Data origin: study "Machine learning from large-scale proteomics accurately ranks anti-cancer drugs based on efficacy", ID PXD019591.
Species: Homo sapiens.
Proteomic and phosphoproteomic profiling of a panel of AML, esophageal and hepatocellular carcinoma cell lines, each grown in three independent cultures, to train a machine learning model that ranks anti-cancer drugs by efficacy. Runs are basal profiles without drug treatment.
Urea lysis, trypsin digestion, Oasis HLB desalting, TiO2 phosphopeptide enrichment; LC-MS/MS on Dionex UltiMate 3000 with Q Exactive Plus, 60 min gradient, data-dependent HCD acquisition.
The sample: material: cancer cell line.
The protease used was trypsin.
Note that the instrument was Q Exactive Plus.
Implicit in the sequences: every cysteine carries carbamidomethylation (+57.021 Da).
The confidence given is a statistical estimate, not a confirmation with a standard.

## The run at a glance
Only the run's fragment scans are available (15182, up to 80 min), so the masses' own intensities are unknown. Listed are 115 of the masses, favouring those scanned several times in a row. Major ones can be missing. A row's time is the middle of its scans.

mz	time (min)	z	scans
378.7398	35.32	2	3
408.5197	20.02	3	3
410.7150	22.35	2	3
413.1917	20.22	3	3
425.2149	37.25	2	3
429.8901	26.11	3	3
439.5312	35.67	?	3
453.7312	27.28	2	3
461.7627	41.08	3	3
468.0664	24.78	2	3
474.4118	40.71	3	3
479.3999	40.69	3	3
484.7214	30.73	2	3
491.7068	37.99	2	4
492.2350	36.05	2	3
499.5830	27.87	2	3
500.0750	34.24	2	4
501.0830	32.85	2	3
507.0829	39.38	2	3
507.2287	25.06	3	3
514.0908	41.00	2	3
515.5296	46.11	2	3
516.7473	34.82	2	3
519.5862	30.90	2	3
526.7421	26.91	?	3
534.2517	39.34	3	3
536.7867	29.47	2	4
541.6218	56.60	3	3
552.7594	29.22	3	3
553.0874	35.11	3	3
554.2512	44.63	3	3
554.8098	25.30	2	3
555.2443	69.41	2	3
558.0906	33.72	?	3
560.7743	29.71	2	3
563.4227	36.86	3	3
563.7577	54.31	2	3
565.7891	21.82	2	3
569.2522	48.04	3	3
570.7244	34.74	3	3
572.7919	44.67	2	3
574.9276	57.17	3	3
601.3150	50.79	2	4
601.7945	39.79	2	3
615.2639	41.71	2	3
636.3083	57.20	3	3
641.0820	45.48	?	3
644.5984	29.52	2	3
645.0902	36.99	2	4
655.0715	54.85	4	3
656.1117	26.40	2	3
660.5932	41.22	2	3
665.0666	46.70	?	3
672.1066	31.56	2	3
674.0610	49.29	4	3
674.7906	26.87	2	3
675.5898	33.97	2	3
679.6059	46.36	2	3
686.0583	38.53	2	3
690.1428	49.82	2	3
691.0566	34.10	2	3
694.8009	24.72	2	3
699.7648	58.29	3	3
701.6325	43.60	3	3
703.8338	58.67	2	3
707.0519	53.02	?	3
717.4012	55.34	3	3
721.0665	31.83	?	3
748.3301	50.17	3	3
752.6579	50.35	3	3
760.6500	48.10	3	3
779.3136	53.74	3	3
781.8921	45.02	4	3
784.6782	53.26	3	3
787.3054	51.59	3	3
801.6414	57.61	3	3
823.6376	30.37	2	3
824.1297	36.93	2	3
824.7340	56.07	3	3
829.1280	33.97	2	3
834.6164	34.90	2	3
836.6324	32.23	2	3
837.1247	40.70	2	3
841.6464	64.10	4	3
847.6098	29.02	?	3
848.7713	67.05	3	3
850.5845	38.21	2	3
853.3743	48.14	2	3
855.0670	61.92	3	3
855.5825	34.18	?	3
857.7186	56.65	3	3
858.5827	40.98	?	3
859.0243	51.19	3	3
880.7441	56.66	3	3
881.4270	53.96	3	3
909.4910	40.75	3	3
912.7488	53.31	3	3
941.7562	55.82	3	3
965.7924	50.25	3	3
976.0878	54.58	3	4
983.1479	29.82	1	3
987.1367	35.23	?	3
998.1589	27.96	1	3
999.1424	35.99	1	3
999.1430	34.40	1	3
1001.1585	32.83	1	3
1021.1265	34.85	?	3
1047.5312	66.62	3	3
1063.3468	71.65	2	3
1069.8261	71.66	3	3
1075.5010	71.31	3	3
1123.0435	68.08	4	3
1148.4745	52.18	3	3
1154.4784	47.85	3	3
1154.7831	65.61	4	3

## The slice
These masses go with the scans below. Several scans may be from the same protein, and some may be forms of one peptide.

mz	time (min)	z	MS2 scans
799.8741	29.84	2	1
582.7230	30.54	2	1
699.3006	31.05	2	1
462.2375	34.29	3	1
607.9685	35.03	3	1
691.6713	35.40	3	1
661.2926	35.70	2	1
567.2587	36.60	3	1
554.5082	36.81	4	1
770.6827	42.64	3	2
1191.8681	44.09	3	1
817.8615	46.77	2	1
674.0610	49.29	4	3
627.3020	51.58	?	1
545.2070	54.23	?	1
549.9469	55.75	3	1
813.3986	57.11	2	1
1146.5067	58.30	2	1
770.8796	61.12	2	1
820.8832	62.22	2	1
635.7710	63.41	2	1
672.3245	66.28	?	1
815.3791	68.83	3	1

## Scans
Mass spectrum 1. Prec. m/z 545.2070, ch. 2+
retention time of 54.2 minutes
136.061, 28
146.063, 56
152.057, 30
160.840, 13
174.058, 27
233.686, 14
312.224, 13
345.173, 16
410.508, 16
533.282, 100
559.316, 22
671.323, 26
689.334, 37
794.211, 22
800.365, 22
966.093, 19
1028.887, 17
Explained peaks:
- 533.282: y4
- 174.058: b1 +[+42.0106]-M
- 689.334: y6-H3PO4
- 345.173: y6-H3PO4++
- 146.063: a1
Peptide matches:
1. [+42.0106]-MESS[+79.9663]PFNR, 0.80
2. [+42.0106]-MES[+79.9663]SPFNR, 0.10

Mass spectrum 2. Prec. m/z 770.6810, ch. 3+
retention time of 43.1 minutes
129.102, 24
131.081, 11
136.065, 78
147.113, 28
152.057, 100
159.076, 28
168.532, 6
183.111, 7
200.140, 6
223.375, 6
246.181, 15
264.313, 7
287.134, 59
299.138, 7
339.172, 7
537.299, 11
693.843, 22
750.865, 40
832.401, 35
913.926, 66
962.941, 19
Explained peaks:
- 147.113: y1 +K
- 246.181: y2 +V
- 537.299: y10++
- 159.076: b2 +TG
- 287.134: b3 +Q
- 129.102: y1-H2O
- 693.843: y13-H3PO4++
- 750.865: y14-H3PO4++
- 832.401: y15-H3PO4++
- 913.926: y16-H3PO4++
- 131.081: a2
Peptide matches:
1. TGQVYYNT[+79.9663]DDEREGGSVLVK, 0.65
2. TGQVYYNTDDEREGGS[+79.9663]VLVK, 0.25

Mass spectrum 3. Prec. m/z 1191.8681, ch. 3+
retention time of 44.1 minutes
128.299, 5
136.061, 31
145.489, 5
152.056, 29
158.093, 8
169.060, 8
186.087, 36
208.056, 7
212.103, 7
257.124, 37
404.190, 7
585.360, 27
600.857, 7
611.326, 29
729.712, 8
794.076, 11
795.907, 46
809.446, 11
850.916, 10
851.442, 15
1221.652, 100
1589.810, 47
Explained peaks:
- 585.360: y5
- 809.446: y7 +SH
- 1221.652: y11
- 611.326: y11++
- 795.907: y15++
- 186.087: b2 +NA
- 257.124: b3 +A
- 404.190: b4 +F
- 169.060: b2-NH3
- 158.093: a2
- 212.103: internal-PN
Peptide matches:
1. NAAFGQSGGAGSDSNS[+79.9663]PGNVQPNSAPSVESHPVLEK, 0.35
2. NAAFGQSGGAGSDS[+79.9663]NSPGNVQPNSAPSVESHPVLEK, 0.05
3. NAAFGQS[+79.9663]GGAGSDSNSPGNVQPNSAPSVESHPVLEK, 0.05
4. NAAFGQSGGAGS[+79.9663]DSNSPGNVQPNSAPSVESHPVLEK, 0.05

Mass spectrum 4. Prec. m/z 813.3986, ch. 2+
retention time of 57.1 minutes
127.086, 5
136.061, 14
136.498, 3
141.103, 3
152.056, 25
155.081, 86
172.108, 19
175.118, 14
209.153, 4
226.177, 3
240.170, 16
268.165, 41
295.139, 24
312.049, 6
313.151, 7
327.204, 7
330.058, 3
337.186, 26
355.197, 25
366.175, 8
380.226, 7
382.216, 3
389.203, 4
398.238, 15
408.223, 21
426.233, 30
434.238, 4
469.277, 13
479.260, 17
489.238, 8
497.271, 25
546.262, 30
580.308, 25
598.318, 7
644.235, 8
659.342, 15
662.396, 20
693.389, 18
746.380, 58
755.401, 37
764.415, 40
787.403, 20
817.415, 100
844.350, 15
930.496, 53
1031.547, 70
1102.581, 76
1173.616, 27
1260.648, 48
Explained peaks:
- 175.118: y1 +R
- 644.235: y6
- 844.350: y8 +SL
- 155.081: b2 +PG
- 268.165: b3 +L
- 355.197: b4 +S
- 426.233: b5 +A
- 497.271: b6 +A
- 598.318: b7 +T
- 489.238: y5-H3PO4
- 546.262: y6-H3PO4
- 659.342: y7-H3PO4
- 746.380: y8-H3PO4
- 817.415: y9-H3PO4
- 930.496: y10-H3PO4
- 1031.547: y11-H3PO4
- 1102.581: y12-H3PO4
- 1173.616: y13-H3PO4
- 1260.648: y14-H3PO4
- 337.186: b4-H2O
- 408.223: b5-H2O
- 479.260: b6-H2O
- 580.308: b7-H2O
- 693.389: b8-H2O
- 127.086: a2
- 240.170: a3
- 327.204: a4
- 398.238: a5
- 469.277: a6
- 764.415: p-H3PO4++
Peptide matches:
1. PGLSAATLASLGGTSS[+79.9663]R, 0.45
2. PGLSAATLASLGGTS[+79.9663]SR, 0.35
3. PGLSAATLASLGGT[+79.9663]SSR, 0.20

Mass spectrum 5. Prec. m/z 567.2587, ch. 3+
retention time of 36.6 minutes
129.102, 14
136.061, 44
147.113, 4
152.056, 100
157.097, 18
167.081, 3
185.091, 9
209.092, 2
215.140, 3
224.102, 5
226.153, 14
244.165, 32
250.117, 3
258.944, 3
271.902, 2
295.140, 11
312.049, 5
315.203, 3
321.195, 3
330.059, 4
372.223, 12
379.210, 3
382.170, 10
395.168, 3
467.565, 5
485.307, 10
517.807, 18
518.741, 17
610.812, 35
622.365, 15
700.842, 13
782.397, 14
Explained peaks:
- 147.113: y1 +K
- 244.165: y2 +P
- 315.203: y3 +A
- 372.223: y4 +G
- 485.307: y5 +L
- 622.365: y6 +H
- 782.397: y7 +C
- 610.812: y12++
- 185.091: b2 +SP
- 129.102: y1-H2O
- 226.153: y2-H2O
- 167.081: b2-H2O
- 295.140: b3-H2O
- 382.170: b4-H3PO4
- 157.097: a2
- 379.210: internal-HLGA
Peptide matches:
1. SPQS[+79.9663]PGGNICHLGAPK, 0.60
2. S[+79.9663]PQSPGGNICHLGAPK, 0.40

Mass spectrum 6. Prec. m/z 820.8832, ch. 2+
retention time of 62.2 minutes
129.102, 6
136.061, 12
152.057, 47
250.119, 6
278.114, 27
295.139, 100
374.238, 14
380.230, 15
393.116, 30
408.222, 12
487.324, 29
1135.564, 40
Explained peaks:
- 374.238: y3 +NLK
- 487.324: y4 +L
- 1135.564: y10
- 393.116: b3 +S[+79.9663]PQ
- 129.102: y1-H2O
- 295.139: b3-H3PO4
- 408.222: b4-H3PO4
Peptide matches:
1. S[+79.9663]PQISMSDIDLNLK, 0.90

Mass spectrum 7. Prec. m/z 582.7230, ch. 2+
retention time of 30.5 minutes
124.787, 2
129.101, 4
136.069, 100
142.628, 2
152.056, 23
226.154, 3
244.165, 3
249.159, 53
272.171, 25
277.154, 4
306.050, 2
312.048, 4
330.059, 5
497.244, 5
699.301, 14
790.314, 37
Explained peaks:
- 272.171: y2 +PR
- 277.154: b2 +YL
- 790.314: y7-H3PO4
- 249.159: a2
Peptide matches:
1. YLSDSCS[+79.9663]PR, 0.40
2. YLS[+79.9663]DSCSPR, 0.35
3. YLSDS[+79.9663]CSPR, 0.10

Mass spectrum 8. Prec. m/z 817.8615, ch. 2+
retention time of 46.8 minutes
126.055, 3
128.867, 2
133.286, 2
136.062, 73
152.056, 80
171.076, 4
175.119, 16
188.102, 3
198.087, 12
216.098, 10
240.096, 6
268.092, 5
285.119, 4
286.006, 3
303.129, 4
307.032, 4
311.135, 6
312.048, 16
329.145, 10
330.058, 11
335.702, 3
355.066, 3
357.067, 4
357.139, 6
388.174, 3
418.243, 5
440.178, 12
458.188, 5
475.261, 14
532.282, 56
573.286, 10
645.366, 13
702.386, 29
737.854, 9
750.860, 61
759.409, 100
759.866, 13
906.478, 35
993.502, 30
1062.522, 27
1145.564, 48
Explained peaks:
- 175.119: y1 +R
- 418.243: y4 +GSV
- 475.261: y5 +G
- 532.282: y6 +G
- 645.366: y7 +L
- 702.386: y8 +G
- 759.409: y9 +G
- 906.478: y10 +F
- 993.502: y11 +S
- 216.098: b2 +QS
- 303.129: b3 +S
- 1062.522: y12-H3PO4
- 198.087: b2-H2O
- 285.119: b3-H2O
- 357.139: b4-NH3
- 458.188: b5-NH3
- 188.102: a2
Peptide matches:
1. QSSATS[+79.9663]SFGGLGGGSVR, 0.95

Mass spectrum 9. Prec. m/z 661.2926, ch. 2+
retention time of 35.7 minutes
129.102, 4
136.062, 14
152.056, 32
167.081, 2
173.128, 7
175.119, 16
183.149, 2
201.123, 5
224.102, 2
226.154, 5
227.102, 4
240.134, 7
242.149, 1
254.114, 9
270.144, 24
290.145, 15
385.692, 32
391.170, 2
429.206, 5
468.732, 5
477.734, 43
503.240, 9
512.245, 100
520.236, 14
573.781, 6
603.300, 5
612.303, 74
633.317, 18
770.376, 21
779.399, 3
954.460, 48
Explained peaks:
- 175.119: y1 +R
- 290.145: y2 +D
- 520.236: y4 +TE
- 633.317: y5 +L
- 770.376: y6 +H
- 385.692: y6++
- 429.206: y7++ +S
- 954.460: y8 +P
- 477.734: y8++
- 201.123: b2 +SL
- 468.732: y8-H2O++
- 512.245: y9-H3PO4++
- 270.144: b3-H3PO4
- 173.128: a2
- 612.303: p-H3PO4++
Peptide matches:
1. SLS[+79.9663]PSHLTEDR, 0.99

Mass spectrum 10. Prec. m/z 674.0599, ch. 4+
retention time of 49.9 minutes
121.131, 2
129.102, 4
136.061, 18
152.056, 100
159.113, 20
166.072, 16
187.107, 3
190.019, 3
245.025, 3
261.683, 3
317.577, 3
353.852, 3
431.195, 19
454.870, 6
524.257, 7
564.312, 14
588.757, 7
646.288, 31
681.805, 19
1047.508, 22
Explained peaks: none
Peptide matches: no reliable match

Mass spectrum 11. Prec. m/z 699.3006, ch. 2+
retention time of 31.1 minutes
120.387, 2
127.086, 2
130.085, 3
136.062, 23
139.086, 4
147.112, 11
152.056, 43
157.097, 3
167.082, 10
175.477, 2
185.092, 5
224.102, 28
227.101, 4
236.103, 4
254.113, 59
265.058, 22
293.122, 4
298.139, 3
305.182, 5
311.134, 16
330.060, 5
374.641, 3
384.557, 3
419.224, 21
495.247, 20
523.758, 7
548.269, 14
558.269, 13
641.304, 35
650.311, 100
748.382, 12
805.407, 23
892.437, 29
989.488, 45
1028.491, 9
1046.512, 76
Explained peaks:
- 147.112: y1 +K
- 305.182: y3 +GT
- 419.224: y4 +N
- 548.269: y5 +E
- 748.382: y7 +SL
- 805.407: y8 +G
- 892.437: y9 +S
- 989.488: y10 +P
- 495.247: y10++
- 1046.512: y11 +G
- 523.758: y11++
- 265.058: b2 +S[+79.9663]P
- 130.085: y1-NH3
- 1028.491: y11-H2O
- 558.269: y12-H2O++
- 167.082: b2-H3PO4
- 254.113: b3-H3PO4
- 311.134: b4-H3PO4
- 650.311: p-H3PO4++
- 157.097: internal-PS-CO
- 185.092: internal-PS
Peptide matches:
1. S[+79.9663]PSGPSGSLENGTK, 0.75
2. SPS[+79.9663]GPSGSLENGTK, 0.25

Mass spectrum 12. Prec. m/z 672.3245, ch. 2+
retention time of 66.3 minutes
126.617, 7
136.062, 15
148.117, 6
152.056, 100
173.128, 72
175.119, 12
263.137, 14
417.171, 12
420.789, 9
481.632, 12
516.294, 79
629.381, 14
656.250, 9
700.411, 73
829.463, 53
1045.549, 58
Explained peaks:
- 175.119: y1 +R
- 516.294: y4 +PIM
- 629.381: y5 +L
- 700.411: y6 +A
- 829.463: y7 +E
- 1045.549: y9-H3PO4
- 173.128: a2
Peptide matches:
1. TVS[+79.9663]FEALPIMR, 0.95

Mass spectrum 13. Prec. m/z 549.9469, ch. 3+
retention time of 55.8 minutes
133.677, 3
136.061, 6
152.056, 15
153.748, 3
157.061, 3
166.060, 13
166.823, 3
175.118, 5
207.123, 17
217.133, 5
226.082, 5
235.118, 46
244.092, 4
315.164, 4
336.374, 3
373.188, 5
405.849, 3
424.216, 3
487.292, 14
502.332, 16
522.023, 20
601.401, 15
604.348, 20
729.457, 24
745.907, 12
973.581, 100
Explained peaks:
- 175.118: y1 +R
- 502.332: y4 +TLL
- 601.401: y5 +V
- 729.457: y6 +Q
- 973.581: y8 +PF
- 487.292: y8++
- 604.348: y10++ +PH
- 157.061: b2-H3PO4
- 244.092: b3-H3PO4
- 207.123: internal-PH-CO
- 235.118: internal-PH
- 373.188: internal-PFQ
Peptide matches:
1. SS[+79.9663]SVPHPFQVTLLR, 0.45
2. S[+79.9663]SSVPHPFQVTLLR, 0.30
3. SSS[+79.9663]VPHPFQVTLLR, 0.20

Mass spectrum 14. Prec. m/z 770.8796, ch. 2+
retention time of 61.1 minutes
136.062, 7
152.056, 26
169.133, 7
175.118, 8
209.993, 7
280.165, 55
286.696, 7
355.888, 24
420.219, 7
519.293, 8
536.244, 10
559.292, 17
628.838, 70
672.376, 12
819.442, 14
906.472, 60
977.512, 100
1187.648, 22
Explained peaks:
- 175.118: y1 +R
- 559.292: y4 +QQQ
- 672.376: y5 +L
- 819.442: y6 +F
- 906.472: y7 +S
- 977.512: y8 +A
- 1187.648: y10 +PL
- 628.838: y11-H3PO4++
Peptide matches:
1. VSS[+79.9663]PLASFLQQQR, 0.98

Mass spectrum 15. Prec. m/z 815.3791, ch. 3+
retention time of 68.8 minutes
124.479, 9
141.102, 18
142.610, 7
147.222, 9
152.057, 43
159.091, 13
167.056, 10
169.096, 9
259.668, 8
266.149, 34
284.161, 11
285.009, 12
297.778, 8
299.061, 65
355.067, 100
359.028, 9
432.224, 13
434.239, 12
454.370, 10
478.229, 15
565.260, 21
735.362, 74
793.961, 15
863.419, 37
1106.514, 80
Explained peaks:
- 478.229: y4
- 565.260: y5 +S
- 735.362: y7 +GL
- 863.419: y8 +Q
- 1106.514: y10 +GW
- 284.161: b3 +SVP
- 169.096: b2-H2O
- 266.149: b3-H2O
- 159.091: imm(W)
Peptide matches:
1. SVPS[+79.9663]VFAAAAAGTQGWQGLSSSER, 0.45
2. S[+79.9663]VPSVFAAAAAGTQGWQGLSSSER, 0.40
3. SVPSVFAAAAAGT[+79.9663]QGWQGLSSSER, 0.05

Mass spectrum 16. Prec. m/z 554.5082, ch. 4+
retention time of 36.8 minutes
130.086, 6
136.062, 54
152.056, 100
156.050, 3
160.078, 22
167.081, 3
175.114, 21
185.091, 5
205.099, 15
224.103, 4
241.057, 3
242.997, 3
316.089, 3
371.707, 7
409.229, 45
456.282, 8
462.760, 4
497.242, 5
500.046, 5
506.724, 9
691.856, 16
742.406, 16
Explained peaks:
- 409.229: y3 +PHR
- 742.406: y6 +PHV
- 371.707: y6++
- 462.760: y8-H3PO4++
- 691.856: y12-H3PO4++
- 205.099: a2
Peptide matches:
1. MTTTSAAAYGTHLS[+79.9663]PHVPHR, 0.55

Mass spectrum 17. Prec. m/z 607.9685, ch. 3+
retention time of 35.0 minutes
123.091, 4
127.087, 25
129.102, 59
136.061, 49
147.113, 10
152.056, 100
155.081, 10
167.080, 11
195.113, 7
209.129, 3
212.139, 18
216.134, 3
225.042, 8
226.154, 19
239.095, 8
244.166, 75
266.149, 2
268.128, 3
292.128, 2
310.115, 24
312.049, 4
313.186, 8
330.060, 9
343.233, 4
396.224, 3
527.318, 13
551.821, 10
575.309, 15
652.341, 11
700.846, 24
Explained peaks:
- 147.113: y1 +K
- 244.166: y2 +P
- 343.233: y3 +V
- 527.318: y5 +PS
- 310.115: b2 +KT[+79.9663]
- 129.102: y1-H2O
- 226.154: y2-H2O
- 551.821: y11-H3PO4++
- 212.139: b2-H3PO4
- 396.224: b4-H3PO4
- 575.309: p-H3PO4+++
- 266.149: internal-PPA
- 313.186: internal-PSK
Peptide matches:
1. KT[+79.9663]PSKPPAQLS[+79.9663]PSVPK, 0.80
2. KTPS[+79.9663]KPPAQLS[+79.9663]PSVPK, 0.05

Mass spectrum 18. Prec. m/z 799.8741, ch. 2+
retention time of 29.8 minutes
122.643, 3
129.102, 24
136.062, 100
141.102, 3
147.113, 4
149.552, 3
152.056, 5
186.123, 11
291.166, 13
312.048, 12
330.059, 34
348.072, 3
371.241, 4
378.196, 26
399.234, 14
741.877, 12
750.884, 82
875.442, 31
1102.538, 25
Explained peaks:
- 147.113: y1 +K
- 291.166: y3 +GS
- 378.196: y4 +S
- 875.442: y9
- 186.123: b2 +GK
- 399.234: b5 +GGV
- 129.102: y1-H2O
- 1102.538: y12-H3PO4
- 371.241: a5
- 750.884: p-H3PO4++
Peptide matches:
1. GKGGVTGS[+79.9663]PEASISGSK, 0.75
2. GKGGVT[+79.9663]GSPEASISGSK, 0.15

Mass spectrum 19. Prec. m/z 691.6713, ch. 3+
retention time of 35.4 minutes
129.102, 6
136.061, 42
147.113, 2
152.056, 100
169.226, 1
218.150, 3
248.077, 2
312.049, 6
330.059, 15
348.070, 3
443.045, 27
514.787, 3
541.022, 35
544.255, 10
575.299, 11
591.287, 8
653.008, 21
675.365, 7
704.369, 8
Explained peaks:
- 147.113: y1 +K
- 218.150: y2 +A
- 675.365: y6
- 514.787: y9++ +PQK
- 591.287: b5
- 704.369: b6 +I
- 129.102: y1-H2O
Peptide matches:
1. RYPSSISSS[+79.9663]PQKDLTQAK, 0.55
2. RYPSSIS[+79.9663]SSPQKDLTQAK, 0.15
3. RYPSSISS[+79.9663]SPQKDLTQAK, 0.15

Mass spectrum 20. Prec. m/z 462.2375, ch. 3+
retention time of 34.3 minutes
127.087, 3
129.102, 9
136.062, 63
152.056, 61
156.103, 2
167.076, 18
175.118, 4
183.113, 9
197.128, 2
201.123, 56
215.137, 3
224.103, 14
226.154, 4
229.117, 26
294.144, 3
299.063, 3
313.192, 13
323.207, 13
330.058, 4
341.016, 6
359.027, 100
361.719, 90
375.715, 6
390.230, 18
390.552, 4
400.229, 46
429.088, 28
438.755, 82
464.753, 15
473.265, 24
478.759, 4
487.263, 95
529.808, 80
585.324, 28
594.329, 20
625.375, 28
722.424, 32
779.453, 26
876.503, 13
Explained peaks:
- 175.118: y1 +R
- 400.229: y4 +PAG
- 625.375: y6 +PK
- 313.192: y6++
- 722.424: y7 +P
- 361.719: y7++
- 779.453: y8 +G
- 390.230: y8++
- 876.503: y9 +P
- 438.755: y9++
- 229.117: b2 +VE
- 473.265: y10-H3PO4++
- 529.808: y11-H3PO4++
- 594.329: y12-H3PO4++
- 201.123: a2
- 226.154: internal-PK
- 323.207: internal-PPK
Peptide matches:
1. VELS[+79.9663]PGPPKPAGR, 0.99

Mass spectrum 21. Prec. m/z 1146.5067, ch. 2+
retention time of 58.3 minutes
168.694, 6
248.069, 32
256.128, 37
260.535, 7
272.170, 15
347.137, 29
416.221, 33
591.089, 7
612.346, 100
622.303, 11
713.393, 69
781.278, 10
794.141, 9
Explained peaks:
- 272.170: y2 +PR
- 416.221: y4 +GS
- 612.346: y6 +PV
- 713.393: y7 +T
- 248.069: b2 +SC
- 347.137: b3 +V
Peptide matches:
1. SCVVGFSSLS[+79.9663]SCEVTPVGSPR, 0.25
2. SCVVGFSSLSS[+79.9663]CEVTPVGSPR, 0.25
3. SCVVGFSS[+79.9663]LSSCEVTPVGSPR, 0.20
4. SCVVGFS[+79.9663]SLSSCEVTPVGSPR, 0.15

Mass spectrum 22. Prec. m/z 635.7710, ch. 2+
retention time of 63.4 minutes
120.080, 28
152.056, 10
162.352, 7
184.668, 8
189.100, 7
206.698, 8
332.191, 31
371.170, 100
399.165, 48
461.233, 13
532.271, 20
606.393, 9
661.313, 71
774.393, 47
Explained peaks:
- 332.191: y4
- 461.233: y5 +E
- 532.271: y6 +A
- 661.313: y7 +E
- 774.393: y8 +L
- 399.165: b4-H3PO4
- 120.080: imm(F)
Peptide matches:
1. [-17.0265]-QAS[+79.9663]FLEAEGGAK, 0.90

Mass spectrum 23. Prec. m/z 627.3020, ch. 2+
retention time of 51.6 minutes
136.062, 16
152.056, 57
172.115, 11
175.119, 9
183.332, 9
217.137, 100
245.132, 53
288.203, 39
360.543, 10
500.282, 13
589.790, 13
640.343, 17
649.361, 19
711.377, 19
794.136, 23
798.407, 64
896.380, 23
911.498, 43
Explained peaks:
- 175.119: y1 +R
- 288.203: y2 +I
- 500.282: y4 +PD
- 896.380: y8
- 245.132: b2 +ML
- 640.343: y6-H3PO4
- 711.377: y7-H3PO4
- 798.407: y8-H3PO4
- 911.498: y9-H3PO4
- 217.137: a2
Peptide matches:
1. MLISAAS[+79.9663]PDIR, 0.99

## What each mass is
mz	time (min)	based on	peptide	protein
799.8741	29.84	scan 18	GKGGVTGS[+79.9663]PEASISGSK (site uncertain)	AHNAK
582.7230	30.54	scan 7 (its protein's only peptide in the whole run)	YLSDSCS[+79.9663]PR (site uncertain)	COG7 (rests on one peptide)
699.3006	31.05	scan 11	S[+79.9663]PSGPSGSLENGTK (site uncertain)	TRIM29
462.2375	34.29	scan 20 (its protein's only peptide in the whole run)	VELS[+79.9663]PGPPKPAGR	RPUSD2 (rests on one peptide)
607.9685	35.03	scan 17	KT[+79.9663]PSKPPAQLS[+79.9663]PSVPK (site uncertain)	XRCC1
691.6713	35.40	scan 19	RYPSSISSS[+79.9663]PQKDLTQAK (site uncertain)	UBAP2L
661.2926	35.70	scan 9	SLS[+79.9663]PSHLTEDR	ZC3H13
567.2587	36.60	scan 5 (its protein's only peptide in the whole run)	SPQS[+79.9663]PGGNICHLGAPK (site uncertain)	ZNF576 (rests on one peptide)
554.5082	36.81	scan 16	MTTTSAAAYGTHLS[+79.9663]PHVPHR (uncertain)	ITGB4, if the peptide is right
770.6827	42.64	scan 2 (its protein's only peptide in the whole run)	TGQVYYNT[+79.9663]DDEREGGSVLVK (site uncertain)	GRHL2 (rests on one peptide)
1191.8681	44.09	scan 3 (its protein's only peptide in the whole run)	NAAFGQSGGAGSDSNS[+79.9663]PGNVQPNSAPSVESHPVLEK (only a guess)	YTHDF1, if the peptide is right (rests on one peptide)
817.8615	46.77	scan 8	QSSATS[+79.9663]SFGGLGGGSVR	KRT19 (or a close relative)
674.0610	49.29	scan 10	unassigned	-
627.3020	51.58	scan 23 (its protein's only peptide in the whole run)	MLISAAS[+79.9663]PDIR	E2F7 (rests on one peptide)
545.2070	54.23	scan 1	[+42.0106]-MESS[+79.9663]PFNR (site uncertain)	LIMA1
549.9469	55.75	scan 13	SS[+79.9663]SVPHPFQVTLLR (site uncertain)	ARHGEF16
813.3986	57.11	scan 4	PGLSAATLASLGGTSS[+79.9663]R (site uncertain)	LRRFIP1
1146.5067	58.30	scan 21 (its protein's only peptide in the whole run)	SCVVGFSSLS[+79.9663]SCEVTPVGSPR (site uncertain)	KRT80 (or a close relative), a contaminant (rests on one peptide)
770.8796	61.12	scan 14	VSS[+79.9663]PLASFLQQQR	EXPH5
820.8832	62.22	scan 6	S[+79.9663]PQISMSDIDLNLK	AHNAK
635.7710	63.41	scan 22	[-17.0265]-QAS[+79.9663]FLEAEGGAK	RIN2
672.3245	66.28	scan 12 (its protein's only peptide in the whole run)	TVS[+79.9663]FEALPIMR	ANKRD28 (rests on one peptide)
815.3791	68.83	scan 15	SVPS[+79.9663]VFAAAAAGTQGWQGLSSSER (site uncertain)	AMOTL2

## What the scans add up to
- Scans 6 and 18: 2 peptides of Neuroblast differentiation-associated protein AHNAK (AHNAK, Q09666). These scans cover residues 4516-4529 and 5724-5740 of its 5890 residues.